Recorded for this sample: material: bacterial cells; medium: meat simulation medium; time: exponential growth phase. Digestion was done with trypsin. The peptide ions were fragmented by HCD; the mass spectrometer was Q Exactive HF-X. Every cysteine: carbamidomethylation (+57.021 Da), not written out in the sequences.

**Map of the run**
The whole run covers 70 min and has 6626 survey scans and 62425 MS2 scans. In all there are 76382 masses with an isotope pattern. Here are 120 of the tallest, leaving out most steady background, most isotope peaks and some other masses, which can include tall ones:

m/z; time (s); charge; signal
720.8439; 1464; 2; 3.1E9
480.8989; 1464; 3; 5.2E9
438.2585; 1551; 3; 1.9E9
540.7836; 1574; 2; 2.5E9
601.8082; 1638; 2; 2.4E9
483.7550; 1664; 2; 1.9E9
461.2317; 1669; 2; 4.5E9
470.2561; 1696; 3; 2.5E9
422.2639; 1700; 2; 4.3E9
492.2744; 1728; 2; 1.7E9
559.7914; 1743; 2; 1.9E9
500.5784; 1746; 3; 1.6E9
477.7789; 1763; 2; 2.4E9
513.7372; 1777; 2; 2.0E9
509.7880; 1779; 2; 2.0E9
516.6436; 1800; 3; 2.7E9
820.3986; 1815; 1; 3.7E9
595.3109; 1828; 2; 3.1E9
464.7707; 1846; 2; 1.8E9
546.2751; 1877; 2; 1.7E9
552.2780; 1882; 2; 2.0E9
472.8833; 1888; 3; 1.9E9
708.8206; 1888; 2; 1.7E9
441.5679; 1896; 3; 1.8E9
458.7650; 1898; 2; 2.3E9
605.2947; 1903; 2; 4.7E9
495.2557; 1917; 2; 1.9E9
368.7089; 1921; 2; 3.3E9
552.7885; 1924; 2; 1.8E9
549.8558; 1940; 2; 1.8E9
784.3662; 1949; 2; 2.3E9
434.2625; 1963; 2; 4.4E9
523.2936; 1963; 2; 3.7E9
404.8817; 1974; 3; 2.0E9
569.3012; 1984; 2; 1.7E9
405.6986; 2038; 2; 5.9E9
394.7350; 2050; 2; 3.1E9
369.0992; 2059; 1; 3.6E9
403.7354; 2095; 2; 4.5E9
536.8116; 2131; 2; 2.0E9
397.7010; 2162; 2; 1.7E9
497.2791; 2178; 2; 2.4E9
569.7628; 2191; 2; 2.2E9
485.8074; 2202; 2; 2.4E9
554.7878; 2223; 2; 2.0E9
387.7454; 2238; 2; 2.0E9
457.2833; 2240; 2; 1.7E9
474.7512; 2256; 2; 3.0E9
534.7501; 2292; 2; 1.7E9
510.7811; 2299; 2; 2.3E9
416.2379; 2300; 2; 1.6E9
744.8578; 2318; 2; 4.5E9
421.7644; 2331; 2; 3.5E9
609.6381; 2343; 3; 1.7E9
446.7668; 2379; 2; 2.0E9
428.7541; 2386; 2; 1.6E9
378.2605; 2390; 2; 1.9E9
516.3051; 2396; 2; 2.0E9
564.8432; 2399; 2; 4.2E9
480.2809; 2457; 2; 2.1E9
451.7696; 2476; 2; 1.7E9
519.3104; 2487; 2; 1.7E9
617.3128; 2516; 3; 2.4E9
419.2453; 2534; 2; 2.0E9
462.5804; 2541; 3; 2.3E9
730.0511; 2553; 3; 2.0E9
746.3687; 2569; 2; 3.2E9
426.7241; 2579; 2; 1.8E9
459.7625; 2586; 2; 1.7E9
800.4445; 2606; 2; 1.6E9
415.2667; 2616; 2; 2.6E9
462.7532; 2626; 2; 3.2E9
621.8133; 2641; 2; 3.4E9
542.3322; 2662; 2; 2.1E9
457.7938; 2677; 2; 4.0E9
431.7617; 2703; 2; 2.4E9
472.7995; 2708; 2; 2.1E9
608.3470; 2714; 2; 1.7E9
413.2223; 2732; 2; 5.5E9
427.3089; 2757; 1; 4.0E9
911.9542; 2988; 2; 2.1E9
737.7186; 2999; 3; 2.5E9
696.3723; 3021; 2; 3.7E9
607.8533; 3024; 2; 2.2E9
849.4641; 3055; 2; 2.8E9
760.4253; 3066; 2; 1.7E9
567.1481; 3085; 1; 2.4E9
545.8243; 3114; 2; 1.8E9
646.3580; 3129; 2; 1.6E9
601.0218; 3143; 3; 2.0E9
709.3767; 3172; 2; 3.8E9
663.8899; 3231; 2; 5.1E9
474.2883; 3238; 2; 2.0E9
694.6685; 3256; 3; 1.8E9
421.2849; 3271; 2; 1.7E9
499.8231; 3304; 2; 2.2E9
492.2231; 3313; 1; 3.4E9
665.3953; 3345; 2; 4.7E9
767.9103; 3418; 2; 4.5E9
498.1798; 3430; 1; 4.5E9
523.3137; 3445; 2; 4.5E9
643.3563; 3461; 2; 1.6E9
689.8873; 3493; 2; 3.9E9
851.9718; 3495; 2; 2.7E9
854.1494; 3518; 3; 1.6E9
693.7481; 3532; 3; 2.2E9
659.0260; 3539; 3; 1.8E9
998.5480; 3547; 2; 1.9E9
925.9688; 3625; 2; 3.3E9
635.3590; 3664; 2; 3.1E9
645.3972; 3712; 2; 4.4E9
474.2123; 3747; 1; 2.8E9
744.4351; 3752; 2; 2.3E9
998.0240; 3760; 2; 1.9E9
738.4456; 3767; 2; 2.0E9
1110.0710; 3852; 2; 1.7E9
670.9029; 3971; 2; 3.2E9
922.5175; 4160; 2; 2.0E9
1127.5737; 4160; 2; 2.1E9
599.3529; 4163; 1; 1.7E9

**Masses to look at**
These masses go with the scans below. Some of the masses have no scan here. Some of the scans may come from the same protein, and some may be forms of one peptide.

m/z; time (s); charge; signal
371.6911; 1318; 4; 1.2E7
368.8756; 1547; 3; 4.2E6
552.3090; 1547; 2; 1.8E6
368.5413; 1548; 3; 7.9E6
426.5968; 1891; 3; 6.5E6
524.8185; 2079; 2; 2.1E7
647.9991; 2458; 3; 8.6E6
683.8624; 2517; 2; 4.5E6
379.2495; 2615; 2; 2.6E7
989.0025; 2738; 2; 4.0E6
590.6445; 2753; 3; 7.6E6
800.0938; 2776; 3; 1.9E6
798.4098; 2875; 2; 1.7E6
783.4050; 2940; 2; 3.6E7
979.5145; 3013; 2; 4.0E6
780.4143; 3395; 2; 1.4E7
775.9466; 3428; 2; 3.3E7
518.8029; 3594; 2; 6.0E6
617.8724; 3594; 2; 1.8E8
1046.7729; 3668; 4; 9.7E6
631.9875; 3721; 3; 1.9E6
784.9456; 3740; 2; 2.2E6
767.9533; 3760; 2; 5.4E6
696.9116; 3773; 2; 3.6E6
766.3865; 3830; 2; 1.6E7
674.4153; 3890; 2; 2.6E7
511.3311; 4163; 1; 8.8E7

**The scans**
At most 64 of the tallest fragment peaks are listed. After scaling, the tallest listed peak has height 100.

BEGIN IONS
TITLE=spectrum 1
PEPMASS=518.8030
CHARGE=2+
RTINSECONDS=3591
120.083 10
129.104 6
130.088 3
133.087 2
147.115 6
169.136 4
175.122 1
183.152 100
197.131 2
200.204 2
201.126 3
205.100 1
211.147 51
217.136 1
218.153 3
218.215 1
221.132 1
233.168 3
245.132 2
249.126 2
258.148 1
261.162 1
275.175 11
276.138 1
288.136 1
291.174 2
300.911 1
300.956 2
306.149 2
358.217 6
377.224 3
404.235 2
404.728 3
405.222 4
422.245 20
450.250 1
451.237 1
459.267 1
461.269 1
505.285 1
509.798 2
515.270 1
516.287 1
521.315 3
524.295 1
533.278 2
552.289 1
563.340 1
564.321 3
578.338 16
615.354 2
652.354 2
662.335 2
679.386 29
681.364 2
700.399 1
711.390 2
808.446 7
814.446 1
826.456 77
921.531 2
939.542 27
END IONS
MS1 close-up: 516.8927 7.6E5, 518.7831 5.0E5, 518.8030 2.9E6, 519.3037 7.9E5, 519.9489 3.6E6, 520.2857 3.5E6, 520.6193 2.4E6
Matched peaks: 183.15 -> a2 | 826.46 -> y8 | 211.15 -> b2 | 679.39 -> y7 | 939.54 -> y9 | 422.25 -> y4 | 578.34 -> y6 | 275.18 -> y3 | 120.08 -> Imm-F | 808.45 -> y8-18 | 147.12 -> y1 | 129.10 -> y1-18 | 358.22 -> b3 | 405.22 -> y4-17 | 130.09 -> y1-17 | 201.13 -> y2-17 | 404.73 -> y8-18^2 | 521.32 -> y5 | 218.15 -> y2 | 249.13 -> int. FT | 509.80 -> prec-18^2 | 921.53 -> y9-18 | 615.35 -> b6 | 306.15 -> int. FTG | 404.24 -> y4-18 | 459.27 -> b4 | 258.15 -> y3-17 | 516.29 -> b5 | 261.16 -> y5^2 | 288.14 -> int. FTG-18 | 276.14 -> int. FGA | 461.27 -> y9-18^2 | 205.10 -> int. FG | 221.13 -> int. FT-28
Hits:
- PLFTGVFGAK (very strong)

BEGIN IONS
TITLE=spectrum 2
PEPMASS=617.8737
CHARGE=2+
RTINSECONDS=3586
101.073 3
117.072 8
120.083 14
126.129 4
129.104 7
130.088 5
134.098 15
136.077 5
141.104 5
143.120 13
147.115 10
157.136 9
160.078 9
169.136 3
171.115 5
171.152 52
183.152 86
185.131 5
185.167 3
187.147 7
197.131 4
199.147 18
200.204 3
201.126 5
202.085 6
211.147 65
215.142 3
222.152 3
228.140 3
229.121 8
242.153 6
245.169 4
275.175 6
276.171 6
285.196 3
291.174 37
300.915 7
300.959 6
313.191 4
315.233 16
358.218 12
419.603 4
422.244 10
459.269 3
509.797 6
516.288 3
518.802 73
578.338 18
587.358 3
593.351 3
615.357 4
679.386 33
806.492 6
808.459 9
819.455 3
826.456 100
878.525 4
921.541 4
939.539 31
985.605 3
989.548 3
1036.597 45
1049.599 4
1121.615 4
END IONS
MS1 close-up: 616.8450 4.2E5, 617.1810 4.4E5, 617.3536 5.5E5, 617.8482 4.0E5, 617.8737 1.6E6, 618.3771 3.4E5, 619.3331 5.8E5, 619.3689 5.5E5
Compared with scan 1, the neutral mass is about 198.14 Da heavier. The two peak together, so the shorter may have broken off the longer in the ion source. The peaks in common include scan 1's y1, y3, y4, y6, y7, y8 and y9.
Matched peaks: 826.46 -> y8 | 183.15 -> int. PL-28 | 518.80 -> y10^2 | 211.15 -> int. PL | 171.15 -> a2 | 1036.60 -> y10 | 679.39 -> y7 | 939.54 -> y9 | 199.15 -> b2 | 578.34 -> y6 | 120.08 -> Imm-F | 358.22 -> int. PLF | 422.24 -> y4 | 147.12 -> y1 | 129.10 -> y1-18 | 275.18 -> y3 | 509.80 -> y10-18^2 | 201.13 -> y2-17 | 130.09 -> y1-17 | 615.36 -> int. PLFTGV | 197.13 -> int. VP | 516.29 -> int. PLFTG | 459.27 -> int. PLFT | 169.14 -> int. VP-28
Hits:
- VVPLFTGVFGAK (very strong)

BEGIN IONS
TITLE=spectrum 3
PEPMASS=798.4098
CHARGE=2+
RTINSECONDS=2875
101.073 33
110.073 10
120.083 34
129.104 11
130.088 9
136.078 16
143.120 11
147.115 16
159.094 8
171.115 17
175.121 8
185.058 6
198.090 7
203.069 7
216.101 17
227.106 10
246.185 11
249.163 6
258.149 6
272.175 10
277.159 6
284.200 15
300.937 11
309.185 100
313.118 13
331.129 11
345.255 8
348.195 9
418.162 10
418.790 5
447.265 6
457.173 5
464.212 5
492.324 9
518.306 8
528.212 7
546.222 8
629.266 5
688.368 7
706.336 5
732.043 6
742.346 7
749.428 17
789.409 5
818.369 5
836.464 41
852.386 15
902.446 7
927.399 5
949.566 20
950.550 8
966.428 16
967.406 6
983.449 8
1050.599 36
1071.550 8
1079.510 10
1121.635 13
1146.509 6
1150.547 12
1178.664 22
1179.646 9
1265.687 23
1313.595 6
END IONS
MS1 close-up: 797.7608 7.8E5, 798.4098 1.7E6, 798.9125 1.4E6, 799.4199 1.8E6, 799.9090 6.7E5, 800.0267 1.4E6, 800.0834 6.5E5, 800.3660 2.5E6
Matched peaks: 836.46 -> y8 | 1050.60 -> y10 | 120.08 -> Imm-F | 101.07 -> Imm-Q | 1265.69 -> y13 | 1178.66 -> y12 | 749.43 -> y7 | 216.10 -> int. SGA | 147.12 -> y1 | 313.12 -> b3-18 | 1121.64 -> y11 | 246.19 -> y2 | 129.10 -> y1-18 | 331.13 -> b3 | 418.16 -> b4 | 492.32 -> y4 | 130.09 -> y1-17 | 546.22 -> b6 | 345.26 -> y3 | 203.07 -> b2 | 198.09 -> int. SGA-18 | 528.21 -> b6-18 | 742.35 -> b8-18 | 688.37 -> y14-18^2 | 258.15 -> int. LSG | 185.06 -> b2-18 | 457.17 -> b5-18 | 629.27 -> b7-18 | 789.41 -> prec-18^2
Hits:
- DSQSGATLSGAEFVVK (very strong)
Probable co-eluting peptide: AVLYAINGGVDEM(ox)TK/2 at m/z 798.91, with 171.12 -> b2 | 284.20 -> b3 | 447.27 -> b4 | 518.31 -> b5 | 852.39 -> y8 | 966.43 -> y9

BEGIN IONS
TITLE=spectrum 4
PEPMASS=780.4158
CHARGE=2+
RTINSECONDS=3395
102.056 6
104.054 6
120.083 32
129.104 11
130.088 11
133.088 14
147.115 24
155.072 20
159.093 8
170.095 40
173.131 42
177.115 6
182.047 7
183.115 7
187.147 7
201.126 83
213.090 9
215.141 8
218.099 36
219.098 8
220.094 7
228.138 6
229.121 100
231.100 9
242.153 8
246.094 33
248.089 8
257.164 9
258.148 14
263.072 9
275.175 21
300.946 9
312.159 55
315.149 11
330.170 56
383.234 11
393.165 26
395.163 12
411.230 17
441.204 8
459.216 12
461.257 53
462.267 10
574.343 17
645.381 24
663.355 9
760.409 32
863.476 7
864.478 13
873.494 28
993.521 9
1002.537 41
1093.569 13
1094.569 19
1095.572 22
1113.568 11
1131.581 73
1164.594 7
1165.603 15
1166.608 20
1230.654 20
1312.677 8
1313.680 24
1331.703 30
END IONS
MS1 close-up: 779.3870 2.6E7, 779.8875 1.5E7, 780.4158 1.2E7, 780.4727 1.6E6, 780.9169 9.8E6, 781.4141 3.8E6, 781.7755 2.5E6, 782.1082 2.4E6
Matched peaks: 229.12 -> b2 | 201.13 -> a2 | 1131.58 -> y9 | 330.17 -> b3 | 312.16 -> b3-18 | 461.26 -> y3 | 1002.54 -> y8 | 760.41 -> y6 | 1331.70 -> y11 | 873.49 -> y7 | 1313.68 -> y11-18 | 147.12 -> y1 | 645.38 -> y5 | 275.18 -> y2 | 1230.65 -> y10 | 411.23 -> b4-18 | 574.34 -> y4 | 258.15 -> y2-17 | 459.22 -> int. ETVE | 315.15 -> int. WQ | 1113.57 -> y9-18 | 129.10 -> y1-18 | 130.09 -> y1-17 | 213.09 -> int. ET-18 | 257.16 -> y2-18 | 231.10 -> int. ET | 159.09 -> Imm-W | 102.06 -> Imm-E
Hits:
- VETVEELDALWQK (very strong)

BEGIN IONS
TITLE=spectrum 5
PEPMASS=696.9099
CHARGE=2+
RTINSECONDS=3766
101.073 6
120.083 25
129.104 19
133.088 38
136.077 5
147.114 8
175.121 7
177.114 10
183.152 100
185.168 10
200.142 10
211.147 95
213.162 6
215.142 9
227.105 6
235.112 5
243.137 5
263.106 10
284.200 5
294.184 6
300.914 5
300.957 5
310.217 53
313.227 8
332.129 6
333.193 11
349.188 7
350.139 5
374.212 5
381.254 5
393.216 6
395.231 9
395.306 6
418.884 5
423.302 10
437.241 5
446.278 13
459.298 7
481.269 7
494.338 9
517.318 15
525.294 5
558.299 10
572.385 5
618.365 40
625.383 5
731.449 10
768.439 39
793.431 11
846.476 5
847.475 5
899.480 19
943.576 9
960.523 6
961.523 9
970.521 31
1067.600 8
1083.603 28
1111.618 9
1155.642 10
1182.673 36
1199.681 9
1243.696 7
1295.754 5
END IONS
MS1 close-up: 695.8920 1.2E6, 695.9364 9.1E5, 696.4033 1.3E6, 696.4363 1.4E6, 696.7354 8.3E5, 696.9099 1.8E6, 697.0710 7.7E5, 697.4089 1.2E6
Matched peaks: 183.15 -> a2 | 211.15 -> b2 | 310.22 -> b3 | 768.44 -> y6 | 1182.67 -> y10 | 970.52 -> y8 | 1083.60 -> y9 | 120.08 -> Imm-F | 129.10 -> y1-18 | 899.48 -> y7 | 423.30 -> b4 | 558.30 -> y4 | 185.17 -> int. IV-28 | 395.23 -> y3 | 494.34 -> b5 | 147.11 -> y1 | 294.18 -> y2 | 213.16 -> int. IV | 395.31 -> a4 | 625.38 -> b6 | 136.08 -> Imm-Y | 284.20 -> int. VLA | 374.21 -> int. PIY | 1295.75 -> y11
Hits:
- PIVLAMPIYTFK (very strong)

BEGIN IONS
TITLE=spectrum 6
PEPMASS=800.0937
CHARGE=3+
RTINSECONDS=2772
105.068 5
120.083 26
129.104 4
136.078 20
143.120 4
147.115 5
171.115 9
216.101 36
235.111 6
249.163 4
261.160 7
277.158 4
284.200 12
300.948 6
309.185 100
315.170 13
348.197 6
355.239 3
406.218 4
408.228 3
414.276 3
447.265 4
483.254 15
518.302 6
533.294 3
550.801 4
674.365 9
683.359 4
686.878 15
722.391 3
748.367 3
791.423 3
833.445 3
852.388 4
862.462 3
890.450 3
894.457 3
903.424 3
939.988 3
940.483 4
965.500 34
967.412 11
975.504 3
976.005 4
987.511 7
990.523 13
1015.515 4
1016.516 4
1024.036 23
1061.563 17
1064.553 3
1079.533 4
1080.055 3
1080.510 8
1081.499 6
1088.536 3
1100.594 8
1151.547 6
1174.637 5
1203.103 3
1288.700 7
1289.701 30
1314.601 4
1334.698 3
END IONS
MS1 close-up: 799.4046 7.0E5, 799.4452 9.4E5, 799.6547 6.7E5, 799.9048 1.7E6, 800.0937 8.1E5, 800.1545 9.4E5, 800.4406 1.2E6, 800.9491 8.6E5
Matched peaks: 965.50 -> y9 | 136.08 -> Imm-Y | 483.25 -> y9^2 | 674.37 -> y6 | 1100.59 -> b10 | 987.51 -> b9 | 147.12 -> y1 | 129.10 -> y1-18 | 940.48 -> y17-17^2 | 550.80 -> b10^2 | 406.22 -> y7^2 | 1334.70 -> b12 | 1064.55 -> y10
Hits:
- EATISKEDIIYAVPGHPMVAEK (strong)
Probable co-eluting peptide: AVLYAINGGVDEM(ox)TK/2 at m/z 798.91, with 171.12 -> b2 | 284.20 -> b3 | 447.27 -> b4 | 518.30 -> b5 | 852.39 -> y8

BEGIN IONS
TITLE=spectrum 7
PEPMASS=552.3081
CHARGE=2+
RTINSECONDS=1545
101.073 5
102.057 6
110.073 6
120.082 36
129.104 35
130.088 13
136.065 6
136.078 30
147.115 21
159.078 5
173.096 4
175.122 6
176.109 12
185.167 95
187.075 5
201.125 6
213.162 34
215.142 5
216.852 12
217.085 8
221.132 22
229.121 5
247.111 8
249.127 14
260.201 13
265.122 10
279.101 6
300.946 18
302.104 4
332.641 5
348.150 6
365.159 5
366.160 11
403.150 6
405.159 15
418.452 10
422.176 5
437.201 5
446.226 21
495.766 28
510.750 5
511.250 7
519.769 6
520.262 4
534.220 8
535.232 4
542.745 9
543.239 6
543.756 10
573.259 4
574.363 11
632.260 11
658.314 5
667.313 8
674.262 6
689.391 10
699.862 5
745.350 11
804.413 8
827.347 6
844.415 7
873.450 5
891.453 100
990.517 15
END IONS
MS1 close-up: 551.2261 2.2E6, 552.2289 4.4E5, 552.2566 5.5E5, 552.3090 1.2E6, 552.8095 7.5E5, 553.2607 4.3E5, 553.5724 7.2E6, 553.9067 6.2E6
Matched peaks: 891.45 -> y8 | 185.17 -> a2 | 129.10 -> y1-18 | 213.16 -> b2 | 495.77 -> y9^2 | 147.12 -> y1 | 446.23 -> y8^2 | 990.52 -> y9 | 130.09 -> y1-17 | 260.20 -> y2 | 574.36 -> y5 | 689.39 -> y6 | 804.41 -> y7 | 844.42 -> b8 | 102.06 -> Imm-E | 873.45 -> y8-18 | 187.08 -> int. GE | 159.08 -> int. GE-28
Hits:
- IVSDDKGELK (very strong)

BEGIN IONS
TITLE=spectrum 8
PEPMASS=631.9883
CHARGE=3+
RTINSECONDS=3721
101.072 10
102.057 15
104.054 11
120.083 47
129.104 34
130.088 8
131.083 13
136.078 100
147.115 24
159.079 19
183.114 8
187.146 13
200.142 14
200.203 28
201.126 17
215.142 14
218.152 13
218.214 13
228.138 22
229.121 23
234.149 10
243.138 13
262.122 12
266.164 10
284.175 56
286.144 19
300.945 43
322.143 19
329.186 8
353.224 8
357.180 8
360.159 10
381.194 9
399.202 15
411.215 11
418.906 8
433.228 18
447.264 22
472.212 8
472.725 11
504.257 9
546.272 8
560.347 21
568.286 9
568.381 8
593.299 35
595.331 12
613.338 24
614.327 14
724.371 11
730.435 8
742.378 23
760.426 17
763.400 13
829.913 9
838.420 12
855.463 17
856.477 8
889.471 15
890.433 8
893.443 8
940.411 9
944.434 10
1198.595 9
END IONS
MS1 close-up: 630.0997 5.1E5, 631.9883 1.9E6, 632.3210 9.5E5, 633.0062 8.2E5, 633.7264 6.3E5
Matched peaks: 136.08 -> Imm-Y | 284.18 -> y2 | 120.08 -> Imm-F | 129.10 -> y1-18 | 147.12 -> y1 | 613.34 -> y5 | 742.38 -> y6 | 159.08 -> b2 | 322.14 -> b3 | 855.46 -> y7 | 399.20 -> y3 | 102.06 -> Imm-E | 131.08 -> a2 | 595.33 -> y5-18 | 724.37 -> y6-18 | 266.16 -> y2-18 | 940.41 -> b8 | 1198.60 -> y10 | 381.19 -> y3-18 | 472.21 -> int. NLED | 130.09 -> y1-17 | 357.18 -> int. NLE
Hits:
- TGYFNLEDVLETLN(deam)HK (very strong)

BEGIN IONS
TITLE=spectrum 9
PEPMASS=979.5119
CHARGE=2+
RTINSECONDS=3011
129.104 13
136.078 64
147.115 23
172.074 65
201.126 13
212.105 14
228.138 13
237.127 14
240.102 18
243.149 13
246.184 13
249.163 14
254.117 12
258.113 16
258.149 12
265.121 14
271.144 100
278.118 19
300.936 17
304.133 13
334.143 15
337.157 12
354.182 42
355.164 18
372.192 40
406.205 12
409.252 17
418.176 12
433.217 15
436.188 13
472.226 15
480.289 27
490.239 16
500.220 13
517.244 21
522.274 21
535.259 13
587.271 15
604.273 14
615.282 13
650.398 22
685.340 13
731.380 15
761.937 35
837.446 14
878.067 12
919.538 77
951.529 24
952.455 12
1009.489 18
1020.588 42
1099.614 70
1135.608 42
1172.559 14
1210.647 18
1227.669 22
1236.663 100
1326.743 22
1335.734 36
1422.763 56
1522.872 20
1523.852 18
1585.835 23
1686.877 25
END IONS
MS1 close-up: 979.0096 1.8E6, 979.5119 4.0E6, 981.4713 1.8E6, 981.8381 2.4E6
Matched peaks: 1236.66 -> y12 | 919.54 -> y9 | 136.08 -> Imm-Y | 1422.76 -> y14 | 1020.59 -> y10 | 1135.61 -> y11 | 1335.73 -> y13 | 480.29 -> y4 | 1686.88 -> y16 | 147.12 -> y1 | 1585.84 -> y15 | 650.40 -> y6 | 355.16 -> b4-18 | 409.25 -> y3 | 129.10 -> y1-18 | 246.18 -> y2 | 254.12 -> b3-18 | 258.15 -> int. GVT
Hits:
- DGVTYSVTDTPTAGLAYVK (strong)

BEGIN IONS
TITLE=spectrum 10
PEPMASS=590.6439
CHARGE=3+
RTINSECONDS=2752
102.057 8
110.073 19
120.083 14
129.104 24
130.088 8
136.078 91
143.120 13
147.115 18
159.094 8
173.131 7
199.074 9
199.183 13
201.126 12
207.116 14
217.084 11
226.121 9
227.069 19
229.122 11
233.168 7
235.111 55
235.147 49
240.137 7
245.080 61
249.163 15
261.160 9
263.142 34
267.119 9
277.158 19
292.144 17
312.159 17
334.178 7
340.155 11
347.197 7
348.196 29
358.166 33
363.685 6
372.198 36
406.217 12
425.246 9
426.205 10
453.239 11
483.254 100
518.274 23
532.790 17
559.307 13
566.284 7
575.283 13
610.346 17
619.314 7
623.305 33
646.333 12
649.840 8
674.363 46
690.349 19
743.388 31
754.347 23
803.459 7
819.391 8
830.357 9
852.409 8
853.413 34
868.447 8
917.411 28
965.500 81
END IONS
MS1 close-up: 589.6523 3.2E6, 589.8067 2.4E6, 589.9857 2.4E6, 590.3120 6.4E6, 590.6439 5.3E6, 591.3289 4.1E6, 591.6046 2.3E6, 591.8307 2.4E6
Matched peaks: 483.25 -> y9^2 | 136.08 -> Imm-Y | 965.50 -> y9 | 245.08 -> b2 | 235.11 -> int. YA | 674.36 -> y6 | 358.17 -> b3 | 348.20 -> int. IYA | 129.10 -> y1-18 | 110.07 -> Imm-H | 227.07 -> b2-18 | 277.16 -> int. IY | 147.12 -> y1 | 532.79 -> y10^2 | 292.14 -> int. PGH | 249.16 -> int. IY-28 | 207.12 -> int. YA-28 | 406.22 -> y7^2 | 201.13 -> int. DI-28 | 229.12 -> int. DI | 217.08 -> a2 | 340.16 -> b3-18 | 453.24 -> b4-18 | 102.06 -> a1 | 868.45 -> y8 | 649.84 -> y12^2 | 130.09 -> y1-17 | 334.18 -> int. YAV | 619.31 -> int. PGHPMV | 347.20 -> y3
Hits:
- EDIIYAVPGHPMVAEK via the M+1 peak (very strong)

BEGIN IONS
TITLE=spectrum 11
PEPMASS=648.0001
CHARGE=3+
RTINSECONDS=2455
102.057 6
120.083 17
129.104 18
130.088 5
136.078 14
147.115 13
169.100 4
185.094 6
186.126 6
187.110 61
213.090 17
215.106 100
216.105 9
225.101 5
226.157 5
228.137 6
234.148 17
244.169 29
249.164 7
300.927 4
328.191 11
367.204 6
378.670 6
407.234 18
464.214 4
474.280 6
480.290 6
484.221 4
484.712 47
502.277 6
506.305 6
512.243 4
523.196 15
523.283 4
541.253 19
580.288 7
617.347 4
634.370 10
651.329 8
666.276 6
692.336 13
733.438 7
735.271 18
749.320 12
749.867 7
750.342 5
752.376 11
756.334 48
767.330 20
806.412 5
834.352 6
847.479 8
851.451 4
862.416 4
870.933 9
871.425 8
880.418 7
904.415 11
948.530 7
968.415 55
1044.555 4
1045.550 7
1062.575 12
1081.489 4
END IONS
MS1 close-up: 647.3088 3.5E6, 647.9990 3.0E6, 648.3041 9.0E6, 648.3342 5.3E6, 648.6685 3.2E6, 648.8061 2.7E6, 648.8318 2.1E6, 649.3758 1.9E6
Matched peaks: 244.17 -> y2 | 767.33 -> b7 | 129.10 -> y1-18 | 407.23 -> y3 | 136.08 -> Imm-Y | 147.12 -> y1 | 749.32 -> b7-18 | 1062.58 -> y9 | 634.37 -> y5 | 847.48 -> y7 | 733.44 -> y6 | 1045.55 -> y9-17 | 948.53 -> y8 | 880.42 -> b8 | 666.28 -> b6 | 506.31 -> y4 | 226.16 -> y2-18 | 130.09 -> y1-17 | 464.21 -> b4 | 862.42 -> b8-18 | 1044.56 -> y9-18 | 523.28 -> y9-17^2
Hits:
- DGKYSDTINTNVQVYPK (very strong)

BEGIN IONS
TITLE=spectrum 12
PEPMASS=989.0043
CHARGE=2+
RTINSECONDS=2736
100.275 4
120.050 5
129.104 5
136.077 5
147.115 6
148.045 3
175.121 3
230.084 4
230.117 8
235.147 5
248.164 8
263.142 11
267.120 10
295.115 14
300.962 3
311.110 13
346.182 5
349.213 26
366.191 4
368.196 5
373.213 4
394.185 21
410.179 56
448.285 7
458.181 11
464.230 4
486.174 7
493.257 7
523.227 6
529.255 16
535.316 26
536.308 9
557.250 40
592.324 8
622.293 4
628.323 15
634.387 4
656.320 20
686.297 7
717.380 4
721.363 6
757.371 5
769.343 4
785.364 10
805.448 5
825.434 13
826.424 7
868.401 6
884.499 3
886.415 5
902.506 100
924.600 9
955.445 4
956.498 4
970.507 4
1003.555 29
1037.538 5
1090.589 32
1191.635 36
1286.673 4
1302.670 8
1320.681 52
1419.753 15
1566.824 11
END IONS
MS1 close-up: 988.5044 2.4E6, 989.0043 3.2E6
Matched peaks: 902.51 -> y9 | 410.18 -> b3 | 1320.68 -> y13 | 557.25 -> b4 | 1191.64 -> y12 | 1090.59 -> y11 | 1003.56 -> y10 | 535.32 -> y5 | 349.21 -> y3 | 394.19 -> int. M(ox)FV | 656.32 -> b5 | 529.26 -> a4 | 628.32 -> a5 | 1419.75 -> y14 | 295.12 -> int. M(ox)F | 311.11 -> int. YM(ox) | 263.14 -> b2 | 1566.82 -> y15 | 458.18 -> int. YM(ox)F | 785.36 -> b6 | 267.12 -> int. M(ox)F-28 | 1302.67 -> y13-18 | 248.16 -> y2 | 592.32 -> b5-64 | 448.29 -> y4 | 721.36 -> b6-64 | 147.12 -> y1 | 868.40 -> b7-18 | 523.23 -> int. M(ox)FVE | 235.15 -> a2 | 346.18 -> b3-64 | 886.42 -> b7 | 136.08 -> Imm-Y | 129.10 -> y1-18 | 368.20 -> int. PGNV | 757.37 -> a6 | 805.45 -> y8 | 634.39 -> y6 | 956.50 -> prec-64^2 | 955.45 -> b8-18 | 884.50 -> y9-18
Hits:
- VYM(ox)FVETSTPGNVSVTTK via the M+1 peak (very strong)

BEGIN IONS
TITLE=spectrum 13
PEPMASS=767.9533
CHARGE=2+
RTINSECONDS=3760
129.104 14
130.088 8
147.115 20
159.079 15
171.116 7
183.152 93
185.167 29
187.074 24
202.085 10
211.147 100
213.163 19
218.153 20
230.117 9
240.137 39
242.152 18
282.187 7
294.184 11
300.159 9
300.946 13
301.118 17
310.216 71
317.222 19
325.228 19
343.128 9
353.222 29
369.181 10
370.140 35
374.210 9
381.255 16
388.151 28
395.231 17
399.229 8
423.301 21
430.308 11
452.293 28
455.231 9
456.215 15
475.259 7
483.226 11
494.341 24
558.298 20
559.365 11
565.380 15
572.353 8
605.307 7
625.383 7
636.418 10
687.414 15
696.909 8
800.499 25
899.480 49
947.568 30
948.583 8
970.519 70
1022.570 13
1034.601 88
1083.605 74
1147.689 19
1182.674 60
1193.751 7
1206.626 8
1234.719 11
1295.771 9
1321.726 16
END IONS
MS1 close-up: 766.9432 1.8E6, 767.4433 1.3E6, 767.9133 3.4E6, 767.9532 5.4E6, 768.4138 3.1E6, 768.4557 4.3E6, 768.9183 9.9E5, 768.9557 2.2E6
Against scan 5, the neutral mass is about 142.09 Da heavier. Shared peaks include scan 5's y2, y3, y4, y7, y8, y9, y10 and y11. Shifted by that mass: that scan's b3 to 452.29 (b5 here), b4 to 565.38 (b6 here), b5 to 636.42 (b7 here).
Matched peaks: 1083.61 -> y9 | 310.22 -> int. PIV | 970.52 -> y8 | 1182.67 -> y10 | 899.48 -> y7 | 240.14 -> b3 | 353.22 -> b4 | 452.29 -> b5 | 494.34 -> int. PIVLA | 423.30 -> int. PIVL | 147.12 -> y1 | 558.30 -> y4 | 325.23 -> a4 | 395.23 -> y3 | 381.26 -> int. APIV | 565.38 -> b6 | 129.10 -> y1-18 | 294.18 -> y2 | 636.42 -> b7 | 1295.77 -> y11 | 374.21 -> int. PIY | 696.91 -> y12^2 | 130.09 -> y1-17 | 475.26 -> int. PIYT | 282.19 -> int. API | 625.38 -> int. PIVLAM
Hits:
- AAPIVLAMPIYTFK (very strong)

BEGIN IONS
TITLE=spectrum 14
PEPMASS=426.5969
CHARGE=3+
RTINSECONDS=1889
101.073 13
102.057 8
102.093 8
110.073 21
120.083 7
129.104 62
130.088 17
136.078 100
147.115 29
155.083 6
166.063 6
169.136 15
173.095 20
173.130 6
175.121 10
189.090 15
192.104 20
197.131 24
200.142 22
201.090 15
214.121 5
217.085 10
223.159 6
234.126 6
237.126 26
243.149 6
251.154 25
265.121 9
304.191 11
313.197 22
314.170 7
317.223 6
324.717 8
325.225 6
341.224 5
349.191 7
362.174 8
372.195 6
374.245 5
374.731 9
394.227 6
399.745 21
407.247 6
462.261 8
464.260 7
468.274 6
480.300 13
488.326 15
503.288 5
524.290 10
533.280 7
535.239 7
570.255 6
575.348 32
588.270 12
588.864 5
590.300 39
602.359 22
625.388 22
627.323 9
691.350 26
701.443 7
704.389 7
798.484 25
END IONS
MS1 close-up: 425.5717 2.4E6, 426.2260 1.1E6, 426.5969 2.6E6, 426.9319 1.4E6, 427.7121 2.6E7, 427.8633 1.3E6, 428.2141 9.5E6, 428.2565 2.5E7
Matched peaks: 129.10 -> y1-18 | 147.12 -> y1 | 798.48 -> y7 | 602.36 -> y5 | 110.07 -> Imm-H | 399.75 -> y7^2 | 130.09 -> y1-17 | 480.30 -> b4 | 102.06 -> Imm-E | 468.27 -> y8^2 | 325.23 -> b3-18 | 588.86 -> y10^2 | 374.25 -> y3 | 503.29 -> y4
Hits:
- TKLHPVVENLK (very strong)

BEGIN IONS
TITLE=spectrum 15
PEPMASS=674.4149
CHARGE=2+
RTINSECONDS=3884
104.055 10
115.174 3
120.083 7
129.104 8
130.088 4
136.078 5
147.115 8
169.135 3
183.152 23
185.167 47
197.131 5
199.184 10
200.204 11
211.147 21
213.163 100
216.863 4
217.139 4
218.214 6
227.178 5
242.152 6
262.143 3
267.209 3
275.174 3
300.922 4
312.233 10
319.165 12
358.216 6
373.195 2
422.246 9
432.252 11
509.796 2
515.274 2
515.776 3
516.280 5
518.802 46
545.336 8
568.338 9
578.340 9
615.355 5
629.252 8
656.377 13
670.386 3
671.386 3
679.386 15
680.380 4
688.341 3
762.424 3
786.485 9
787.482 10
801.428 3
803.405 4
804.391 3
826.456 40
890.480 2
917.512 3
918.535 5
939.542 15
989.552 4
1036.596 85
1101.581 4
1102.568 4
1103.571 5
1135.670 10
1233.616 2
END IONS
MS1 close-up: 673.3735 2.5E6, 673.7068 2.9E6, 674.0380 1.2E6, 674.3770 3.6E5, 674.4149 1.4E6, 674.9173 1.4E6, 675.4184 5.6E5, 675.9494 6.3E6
Relative to scan 2, this peptide measures about 113.08 Da heavier. Shared peaks include scan 2's y3, y4, y6, y7, y8, y9, y10 and y10^2. Shifted by that mass: scan 2's b2 to 312.23 (b3 here).
Matched peaks: 213.16 -> b2 | 1036.60 -> y10 | 185.17 -> a2 | 518.80 -> y10^2 | 826.46 -> y8 | 183.15 -> int. PL-28 | 211.15 -> int. PL | 679.39 -> y7 | 939.54 -> y9 | 1135.67 -> y11 | 312.23 -> b3 | 578.34 -> y6 | 422.25 -> y4 | 568.34 -> y11^2 | 147.12 -> y1 | 129.10 -> y1-18 | 120.08 -> Imm-F | 358.22 -> int. PLF | 197.13 -> int. VP | 615.36 -> int. PLFTGV | 130.09 -> y1-17 | 169.14 -> int. VP-28 | 275.17 -> y3 | 509.80 -> y10-18^2
Hits:
- LVVPLFTGVFGAK (very strong)

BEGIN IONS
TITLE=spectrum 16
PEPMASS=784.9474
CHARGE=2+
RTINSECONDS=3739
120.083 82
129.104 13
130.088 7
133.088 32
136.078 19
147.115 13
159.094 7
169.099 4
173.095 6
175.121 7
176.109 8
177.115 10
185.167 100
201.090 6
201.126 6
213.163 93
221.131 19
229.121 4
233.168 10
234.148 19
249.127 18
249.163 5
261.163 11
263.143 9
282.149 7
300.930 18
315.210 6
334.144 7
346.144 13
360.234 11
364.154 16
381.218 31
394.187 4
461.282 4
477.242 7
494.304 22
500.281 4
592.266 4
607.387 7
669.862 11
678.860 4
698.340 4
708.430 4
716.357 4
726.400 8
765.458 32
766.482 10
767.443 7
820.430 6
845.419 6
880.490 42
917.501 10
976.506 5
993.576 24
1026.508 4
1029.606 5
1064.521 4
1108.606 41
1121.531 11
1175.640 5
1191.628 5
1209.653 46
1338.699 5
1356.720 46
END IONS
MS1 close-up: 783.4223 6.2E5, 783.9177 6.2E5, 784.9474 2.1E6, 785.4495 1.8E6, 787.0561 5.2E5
Matched peaks: 185.17 -> a2 | 213.16 -> b2 | 120.08 -> Imm-F | 1356.72 -> y12 | 1209.65 -> y11 | 880.49 -> y8 | 1108.61 -> y10 | 765.46 -> y7 | 381.22 -> y3 | 993.58 -> y9 | 494.30 -> y4 | 234.15 -> y2 | 221.13 -> int. FT-28 | 249.13 -> int. FT | 364.15 -> int. FTD | 129.10 -> y1-18 | 147.12 -> y1 | 346.14 -> int. FTD-18 | 360.23 -> b3 | 669.86 -> y12-18^2 | 261.16 -> int. LF | 233.17 -> int. LF-28 | 726.40 -> y13-18^2 | 477.24 -> int. LFTD | 607.39 -> y5 | 130.09 -> y1-17 | 201.13 -> int. DL-28 | 1338.70 -> y12-18 | 678.86 -> y12^2 | 229.12 -> int. DL | 461.28 -> b4
Hits:
- VLFTDLDGTILFSK (strong)

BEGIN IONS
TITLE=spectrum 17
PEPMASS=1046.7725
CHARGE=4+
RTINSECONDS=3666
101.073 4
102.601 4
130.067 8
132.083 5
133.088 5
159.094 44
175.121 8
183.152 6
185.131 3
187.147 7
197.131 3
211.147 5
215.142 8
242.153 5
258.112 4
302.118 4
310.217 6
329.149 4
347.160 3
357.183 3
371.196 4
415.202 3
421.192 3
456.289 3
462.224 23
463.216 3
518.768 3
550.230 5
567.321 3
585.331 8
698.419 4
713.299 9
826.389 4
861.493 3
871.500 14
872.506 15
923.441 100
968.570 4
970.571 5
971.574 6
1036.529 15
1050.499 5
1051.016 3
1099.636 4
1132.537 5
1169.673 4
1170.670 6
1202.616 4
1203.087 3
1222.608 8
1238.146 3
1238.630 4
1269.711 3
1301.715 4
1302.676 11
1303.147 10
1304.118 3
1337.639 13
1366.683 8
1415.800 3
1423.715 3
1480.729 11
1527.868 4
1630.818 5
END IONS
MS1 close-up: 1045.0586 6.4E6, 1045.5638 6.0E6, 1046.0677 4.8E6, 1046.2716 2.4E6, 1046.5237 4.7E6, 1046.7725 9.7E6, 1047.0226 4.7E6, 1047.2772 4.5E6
Matched peaks: 923.44 -> y7 | 159.09 -> Imm-W | 462.22 -> y7^2 | 1036.53 -> y8 | 1337.64 -> y10 | 1480.73 -> b27^2 | 713.30 -> y5 | 1366.68 -> b25^2 | 1222.61 -> y9 | 215.14 -> b2 | 175.12 -> y1 | 585.33 -> b5 | 187.15 -> a2 | 310.22 -> b3-18 | 183.15 -> int. LP-28 | 242.15 -> int. LQ | 211.15 -> int. LP | 302.12 -> int. DW | 826.39 -> y6 | 698.42 -> b6 | 101.07 -> Imm-Q | 258.11 -> int. QE | 371.20 -> int. LQE | 1202.62 -> b22^2 | 329.15 -> int. AEQ | 197.13 -> b2-18 | 421.19 -> y3 | 415.20 -> int. IDW | 861.49 -> b7 | 357.18 -> int. QID | 456.29 -> b4 | 518.77 -> y8^2 | 567.32 -> b5-18 | 185.13 -> int. AL
Hits:
- LTLQEIYPDDHQVALVHSAGSEAEQIDWLPLYEMDR via the M+2 peak (weak)
- LTLQEIYPDDHQ(deam)VALVHSAGSEAEQIDWLPLYEMDR via the M+1 peak (very weak)
A deamidated peptide is hard to tell from a heavier isotope of the unmodified one.

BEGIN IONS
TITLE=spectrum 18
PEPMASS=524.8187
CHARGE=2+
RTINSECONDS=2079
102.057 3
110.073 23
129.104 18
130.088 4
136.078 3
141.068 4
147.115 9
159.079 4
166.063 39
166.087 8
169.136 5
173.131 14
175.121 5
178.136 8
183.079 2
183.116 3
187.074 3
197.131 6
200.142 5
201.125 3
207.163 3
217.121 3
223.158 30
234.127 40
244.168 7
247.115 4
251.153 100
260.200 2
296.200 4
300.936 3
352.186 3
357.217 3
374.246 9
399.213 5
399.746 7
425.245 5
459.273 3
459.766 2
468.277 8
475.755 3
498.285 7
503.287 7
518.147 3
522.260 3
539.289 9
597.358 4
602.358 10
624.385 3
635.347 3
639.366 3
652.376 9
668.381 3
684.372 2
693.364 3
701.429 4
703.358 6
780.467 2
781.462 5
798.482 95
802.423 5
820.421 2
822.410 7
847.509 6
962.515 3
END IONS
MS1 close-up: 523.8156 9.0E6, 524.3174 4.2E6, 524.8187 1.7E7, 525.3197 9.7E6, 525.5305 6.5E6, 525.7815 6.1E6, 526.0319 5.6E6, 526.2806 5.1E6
Compared with scan 14, the neutral mass is about 229.15 Da lighter. Recurring here: scan 14's y1, y3, y4, y5, y7, y7^2 and y8^2. Moved by the same mass: that scan's b4 to 251.15 (b2 here).
Matched peaks: 251.15 -> b2 | 798.48 -> y7 | 223.16 -> a2 | 110.07 -> Imm-H | 129.10 -> y1-18 | 602.36 -> y5 | 652.38 -> int. PVVENL | 539.29 -> int. PVVEN | 374.25 -> y3 | 147.12 -> y1 | 468.28 -> y8^2 | 503.29 -> y4 | 399.75 -> y7^2 | 197.13 -> int. PV | 425.25 -> int. PVVE | 169.14 -> int. PV-28 | 781.46 -> y7-17 | 130.09 -> y1-17 | 296.20 -> int. PVV | 701.43 -> y6 | 459.27 -> y8-18^2 | 102.06 -> Imm-E | 357.22 -> y3-17 | 260.20 -> y2 | 780.47 -> y7-18 | 459.77 -> y8-17^2
Hits:
- LHPVVENLK (very strong)

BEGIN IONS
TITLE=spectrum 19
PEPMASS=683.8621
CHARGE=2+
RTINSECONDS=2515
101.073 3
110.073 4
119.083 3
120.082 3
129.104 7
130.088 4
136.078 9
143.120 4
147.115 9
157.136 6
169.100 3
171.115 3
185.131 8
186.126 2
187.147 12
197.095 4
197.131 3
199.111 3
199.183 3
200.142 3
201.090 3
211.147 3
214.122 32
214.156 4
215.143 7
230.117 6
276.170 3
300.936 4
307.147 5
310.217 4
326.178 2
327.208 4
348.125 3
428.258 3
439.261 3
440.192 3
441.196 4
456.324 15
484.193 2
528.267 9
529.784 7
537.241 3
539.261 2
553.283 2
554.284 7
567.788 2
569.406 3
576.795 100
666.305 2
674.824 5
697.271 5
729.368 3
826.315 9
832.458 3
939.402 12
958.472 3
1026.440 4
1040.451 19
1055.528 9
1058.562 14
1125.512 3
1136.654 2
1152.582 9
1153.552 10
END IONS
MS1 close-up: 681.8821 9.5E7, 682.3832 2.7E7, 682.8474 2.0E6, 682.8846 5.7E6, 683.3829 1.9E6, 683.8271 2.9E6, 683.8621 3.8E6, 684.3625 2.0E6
Matched peaks: 576.80 -> y11^2 | 187.15 -> a2 | 1152.58 -> y11 | 1055.53 -> y10 | 528.27 -> y10^2 | 147.12 -> y1 | 136.08 -> Imm-Y | 215.14 -> b2 | 129.10 -> y1-18 | 230.12 -> int. TQ | 130.09 -> y1-17 | 197.13 -> b2-18 | 958.47 -> y9 | 729.37 -> y7 | 101.07 -> Imm-Q | 199.11 -> int. TP | 171.12 -> int. TP-28 | 120.08 -> Imm-F | 567.79 -> y11-18^2
Hits:
- ITPPTQFGTGGYK (strong)
Probable co-eluting peptide: VNITLECTECK/2 at m/z 683.83, with 214.12 -> b2 | 307.15 -> y2 | 327.21 -> b3 | 428.26 -> b4 | 537.24 -> y4 | 697.27 -> y5 | 826.32 -> y6 | 939.40 -> y7 | 1040.45 -> y8

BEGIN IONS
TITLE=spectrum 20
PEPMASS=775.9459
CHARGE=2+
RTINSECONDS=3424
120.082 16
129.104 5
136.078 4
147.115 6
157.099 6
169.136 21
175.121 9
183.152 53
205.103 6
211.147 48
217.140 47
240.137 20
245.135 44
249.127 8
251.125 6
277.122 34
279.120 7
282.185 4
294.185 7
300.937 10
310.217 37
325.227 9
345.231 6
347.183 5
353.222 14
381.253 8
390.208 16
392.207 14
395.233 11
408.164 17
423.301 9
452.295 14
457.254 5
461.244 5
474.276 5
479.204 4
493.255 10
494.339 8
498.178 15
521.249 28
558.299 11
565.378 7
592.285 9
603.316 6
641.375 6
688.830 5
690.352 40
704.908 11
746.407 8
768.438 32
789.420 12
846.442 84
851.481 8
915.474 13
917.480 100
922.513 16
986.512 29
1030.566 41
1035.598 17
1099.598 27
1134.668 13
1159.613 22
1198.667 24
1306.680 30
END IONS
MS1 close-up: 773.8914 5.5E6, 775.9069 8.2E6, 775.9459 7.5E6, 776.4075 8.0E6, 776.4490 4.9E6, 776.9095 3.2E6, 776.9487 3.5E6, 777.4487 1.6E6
Against scan 13, this peptide measures about 15.99 Da heavier. Shared peaks include scan 13's b3, b4, b5, b6, y1, y2, y3 and y4. Shifted by that mass, divided by the ion's charge: that scan's y7 to 915.47, y8 to 986.51, y9 to 1099.60, y10 to 1198.67, y12^2 to 704.91.
Matched peaks: 310.22 -> int. PIV | 768.44 -> y6 | 986.51 -> y8 | 1099.60 -> y9 | 1198.67 -> y10 | 240.14 -> b3 | 1035.60 -> y9-64 | 120.08 -> Imm-F | 922.51 -> y8-64 | 452.30 -> b5 | 353.22 -> b4 | 1134.67 -> y10-64 | 915.47 -> y7 | 558.30 -> y4 | 704.91 -> y12^2 | 395.23 -> y3 | 325.23 -> a4 | 423.30 -> int. PIVL | 381.25 -> int. APIV | 494.34 -> int. PIVLA | 851.48 -> y7-64 | 565.38 -> b6 | 294.19 -> y2 | 641.38 -> int. PIVLAM(ox) | 147.12 -> y1 | 129.10 -> y1-18 | 136.08 -> Imm-Y | 282.19 -> int. API
Hits:
- AAPIVLAM(ox)PIYTFK (very strong)
Probable co-eluting peptide: IMFEIAGVSEEVAR/2 at m/z 775.91, with 175.12 -> y1 | 245.14 -> b2 | 345.23 -> y3 | 392.21 -> b3 | 474.28 -> y4 | 521.25 -> b4 | 603.32 -> y5 | 690.35 -> y6 | 789.42 -> y7 | 846.44 -> y8 | 917.48 -> y9 | 1030.57 -> y10 | 1159.61 -> y11 | 1306.68 -> y12

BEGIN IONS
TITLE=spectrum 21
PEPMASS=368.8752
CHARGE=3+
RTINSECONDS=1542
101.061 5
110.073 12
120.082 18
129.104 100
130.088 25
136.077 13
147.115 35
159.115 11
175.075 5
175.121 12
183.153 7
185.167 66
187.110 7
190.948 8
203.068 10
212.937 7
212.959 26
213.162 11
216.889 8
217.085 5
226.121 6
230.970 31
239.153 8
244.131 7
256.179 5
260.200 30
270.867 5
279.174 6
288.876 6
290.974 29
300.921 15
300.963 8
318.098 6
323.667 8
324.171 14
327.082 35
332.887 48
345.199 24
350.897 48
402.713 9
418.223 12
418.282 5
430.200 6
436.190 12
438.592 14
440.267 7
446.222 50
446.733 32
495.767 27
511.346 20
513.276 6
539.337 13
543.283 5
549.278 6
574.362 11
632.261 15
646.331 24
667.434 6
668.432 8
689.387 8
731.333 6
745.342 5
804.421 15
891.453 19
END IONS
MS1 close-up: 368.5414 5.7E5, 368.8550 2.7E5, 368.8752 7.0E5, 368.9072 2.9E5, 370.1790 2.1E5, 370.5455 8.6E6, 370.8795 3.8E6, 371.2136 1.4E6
Matched peaks: 129.10 -> y1-18 | 185.17 -> a2 | 147.12 -> y1 | 260.20 -> y2 | 495.77 -> y9^2 | 130.09 -> y1-17 | 345.20 -> y6^2 | 891.45 -> y8 | 804.42 -> y7 | 213.16 -> b2 | 574.36 -> y5 | 402.71 -> y7^2 | 689.39 -> y6 | 318.10 -> int. SDD | 430.20 -> int. DKGE | 279.17 -> y5-17^2
Hits:
- IVSDDKGELK via the M+1 peak (very strong)

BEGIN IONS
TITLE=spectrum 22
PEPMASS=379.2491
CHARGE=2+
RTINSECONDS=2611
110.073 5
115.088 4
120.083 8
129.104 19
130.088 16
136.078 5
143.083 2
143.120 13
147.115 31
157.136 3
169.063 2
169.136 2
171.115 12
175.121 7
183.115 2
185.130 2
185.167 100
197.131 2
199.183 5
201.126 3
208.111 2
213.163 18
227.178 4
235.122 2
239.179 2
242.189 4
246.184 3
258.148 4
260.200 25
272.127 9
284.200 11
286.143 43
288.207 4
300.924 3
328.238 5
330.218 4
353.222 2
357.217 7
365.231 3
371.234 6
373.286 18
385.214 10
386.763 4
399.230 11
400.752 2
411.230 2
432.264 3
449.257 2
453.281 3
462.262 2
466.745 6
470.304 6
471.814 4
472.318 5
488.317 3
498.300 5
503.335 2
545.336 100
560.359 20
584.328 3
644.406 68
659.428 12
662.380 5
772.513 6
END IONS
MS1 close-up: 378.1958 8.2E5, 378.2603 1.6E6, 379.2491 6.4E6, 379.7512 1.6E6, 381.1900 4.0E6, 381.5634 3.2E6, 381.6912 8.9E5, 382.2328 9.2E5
Matched peaks: 185.17 -> a2 | 545.34 -> y5 | 644.41 -> y6 | 286.14 -> int. GDL | 147.12 -> y1 | 260.20 -> y2 | 129.10 -> y1-18 | 213.16 -> b2 | 373.29 -> y3 | 130.09 -> y1-17 | 399.23 -> int. GDLL | 385.21 -> b4 | 272.13 -> int. VGD | 357.22 -> a4 | 470.30 -> y4-18 | 199.18 -> int. LL-28 | 498.30 -> b5 | 242.19 -> a3 | 227.18 -> int. LL | 488.32 -> y4
Hits:
- IVGDLLK (very strong)

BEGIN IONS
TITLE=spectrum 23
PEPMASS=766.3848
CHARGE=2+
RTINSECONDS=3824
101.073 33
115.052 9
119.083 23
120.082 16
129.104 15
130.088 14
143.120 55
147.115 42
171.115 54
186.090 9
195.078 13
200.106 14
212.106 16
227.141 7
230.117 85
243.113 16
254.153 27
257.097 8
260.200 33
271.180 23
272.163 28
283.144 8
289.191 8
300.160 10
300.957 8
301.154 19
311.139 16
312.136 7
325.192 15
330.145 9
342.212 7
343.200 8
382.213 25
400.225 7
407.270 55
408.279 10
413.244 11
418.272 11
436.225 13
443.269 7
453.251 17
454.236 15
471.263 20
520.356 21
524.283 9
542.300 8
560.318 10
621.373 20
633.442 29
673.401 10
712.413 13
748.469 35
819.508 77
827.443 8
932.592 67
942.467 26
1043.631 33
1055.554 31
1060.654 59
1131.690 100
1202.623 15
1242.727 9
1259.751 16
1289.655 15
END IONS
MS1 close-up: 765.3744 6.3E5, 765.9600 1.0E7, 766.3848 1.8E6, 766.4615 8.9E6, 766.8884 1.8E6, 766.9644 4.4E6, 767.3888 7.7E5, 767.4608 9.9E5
Matched peaks: 147.12 -> y1 | 101.07 -> Imm-Q | 1055.55 -> y9 | 942.47 -> y8 | 120.08 -> Imm-F | 243.11 -> b3 | 1202.62 -> y10 | 129.10 -> y1-18 | 1289.66 -> y11 | 130.09 -> y1-17 | 712.41 -> y6 | 418.27 -> y4 | 115.05 -> b2 | 330.15 -> b4 | 827.44 -> y7 | 312.14 -> b4-18
Hits:
- GGQSFLDDFFTAVK (very strong)
Probable co-eluting peptide: GLTQAQLADLLFLK/2 at m/z 765.97, with 171.12 -> b2 | 260.20 -> y2 | 272.16 -> b3 | 400.23 -> b4 | 407.27 -> y3 | 471.26 -> b5 | 520.36 -> y4 | 633.44 -> y5 | 748.47 -> y6 | 819.51 -> y7 | 932.59 -> y8 | 1060.65 -> y9 | 1131.69 -> y10 | 1259.75 -> y11

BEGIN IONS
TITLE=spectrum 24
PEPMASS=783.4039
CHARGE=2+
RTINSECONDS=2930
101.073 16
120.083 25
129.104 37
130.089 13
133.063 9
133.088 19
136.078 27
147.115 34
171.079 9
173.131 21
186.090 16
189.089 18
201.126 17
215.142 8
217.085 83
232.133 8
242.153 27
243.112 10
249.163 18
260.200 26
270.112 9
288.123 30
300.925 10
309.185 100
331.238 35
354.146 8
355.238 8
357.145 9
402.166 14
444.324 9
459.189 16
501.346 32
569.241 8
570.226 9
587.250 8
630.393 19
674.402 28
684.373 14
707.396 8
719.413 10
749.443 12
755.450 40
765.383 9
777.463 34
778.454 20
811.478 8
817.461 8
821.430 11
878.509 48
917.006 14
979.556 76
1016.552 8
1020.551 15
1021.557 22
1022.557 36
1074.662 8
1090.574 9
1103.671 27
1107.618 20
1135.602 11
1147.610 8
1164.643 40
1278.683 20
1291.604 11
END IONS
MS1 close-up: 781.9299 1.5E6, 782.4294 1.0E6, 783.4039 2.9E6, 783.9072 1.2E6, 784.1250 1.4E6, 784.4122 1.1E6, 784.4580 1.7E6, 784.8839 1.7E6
Matched peaks: 217.09 -> b2 | 979.56 -> y9 | 878.51 -> y8 | 1164.64 -> y11 | 129.10 -> y1-18 | 331.24 -> y3 | 147.12 -> y1 | 777.46 -> y7 | 501.35 -> y5 | 288.12 -> b3 | 242.15 -> int. GLA | 260.20 -> y2 | 120.08 -> Imm-F | 1278.68 -> y12 | 1107.62 -> y10 | 630.39 -> y6 | 189.09 -> a2 | 459.19 -> b5 | 186.09 -> int. AN | 101.07 -> Imm-Q | 402.17 -> b4 | 130.09 -> y1-17 | 243.11 -> int. ANG | 270.11 -> b3-18 | 570.23 -> b6-17 | 444.32 -> y4 | 355.24 -> int. GLAL | 587.25 -> b6 | 569.24 -> b6-18 | 1147.61 -> y11-17
Hits:
- TDANGQTTFEGLALK (very strong)

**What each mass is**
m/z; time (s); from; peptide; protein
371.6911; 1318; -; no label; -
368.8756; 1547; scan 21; IVSDDKGELK via the M+1 peak; Peptidase (A0A1D2LLK9)
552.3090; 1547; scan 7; IVSDDKGELK; Peptidase (A0A1D2LLK9)
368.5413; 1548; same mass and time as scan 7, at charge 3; IVSDDKGELK; Peptidase (A0A1D2LLK9)
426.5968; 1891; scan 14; TKLHPVVENLK; MazG nucleotide pyrophosphohydrolase domain-containing protein (A0AAW9JN55)
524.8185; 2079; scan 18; LHPVVENLK; MazG nucleotide pyrophosphohydrolase domain-containing protein (A0AAW9JN55)
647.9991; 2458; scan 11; DGKYSDTINTNVQVYPK; Peptidase (A0A1D2LLK9)
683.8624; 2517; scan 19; ITPPTQFGTGGYK; Peptidase (A0A1D2LLK9)
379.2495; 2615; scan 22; IVGDLLK; MazG nucleotide pyrophosphohydrolase domain-containing protein (A0AAW9JN55)
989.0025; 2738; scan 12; VYM(ox)FVETSTPGNVSVTTK via the M+1 peak; Peptidase (A0A1D2LLK9)
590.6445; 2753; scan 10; EDIIYAVPGHPMVAEK via the M+1 peak; MazG nucleotide pyrophosphohydrolase domain-containing protein (A0AAW9JN55)
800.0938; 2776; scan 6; EATISKEDIIYAVPGHPMVAEK; MazG nucleotide pyrophosphohydrolase domain-containing protein (A0AAW9JN55)
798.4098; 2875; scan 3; DSQSGATLSGAEFVVK; Peptidase (A0A1D2LLK9)
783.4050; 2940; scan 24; TDANGQTTFEGLALK; Peptidase (A0A1D2LLK9)
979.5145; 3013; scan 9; DGVTYSVTDTPTAGLAYVK; Peptidase (A0A1D2LLK9)
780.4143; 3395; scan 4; VETVEELDALWQK; MazG nucleotide pyrophosphohydrolase domain-containing protein (A0AAW9JN55)
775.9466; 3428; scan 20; AAPIVLAM(ox)PIYTFK; Peptidase (A0A1D2LLK9)
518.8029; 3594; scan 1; PLFTGVFGAK; Peptidase (A0A1D2LLK9)
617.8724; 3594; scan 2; VVPLFTGVFGAK; Peptidase (A0A1D2LLK9)
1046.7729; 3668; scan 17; LTLQEIYPDDHQVALVHSAGSEAEQIDWLPLYEMDR via the M+2 peak (uncertain); MazG nucleotide pyrophosphohydrolase domain-containing protein (A0AAW9JN55)
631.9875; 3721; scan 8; TGYFNLEDVLETLN(deam)HK; MazG nucleotide pyrophosphohydrolase domain-containing protein (A0AAW9JN55)
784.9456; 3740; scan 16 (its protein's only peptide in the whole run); VLFTDLDGTILFSK; HAD hydrolase family protein (A0AAW9K8P2) (rests on one peptide)
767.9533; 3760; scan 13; AAPIVLAMPIYTFK; Peptidase (A0A1D2LLK9)
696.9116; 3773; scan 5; PIVLAMPIYTFK; Peptidase (A0A1D2LLK9)
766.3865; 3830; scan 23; GGQSFLDDFFTAVK; MazG nucleotide pyrophosphohydrolase domain-containing protein (A0AAW9JN55)
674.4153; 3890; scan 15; LVVPLFTGVFGAK; Peptidase (A0A1D2LLK9)
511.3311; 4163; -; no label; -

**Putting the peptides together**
- Scans 1, 2, 3, 5, 7, 9, 11, 12, 13, 15, 19, 20, 21 and 24: 12 peptides of Peptidase (CNY62_04240, A0A1D2LLK9, Brochothrix thermosphacta). These scans cover residues 13-25, 117-131, 138-186, 238-256, 333-345, 350-365 and 398-407 of its 495 residues.
- Scans 4, 6, 8, 10, 14, 17, 18, 22 and 23: 9 peptides of MazG nucleotide pyrophosphohydrolase domain-containing protein (RAK27_04195, A0AAW9JN55). These scans cover residues 35-45, 71-99, 117-130, 172-207, 302-317 and 331-343 of its 353 residues.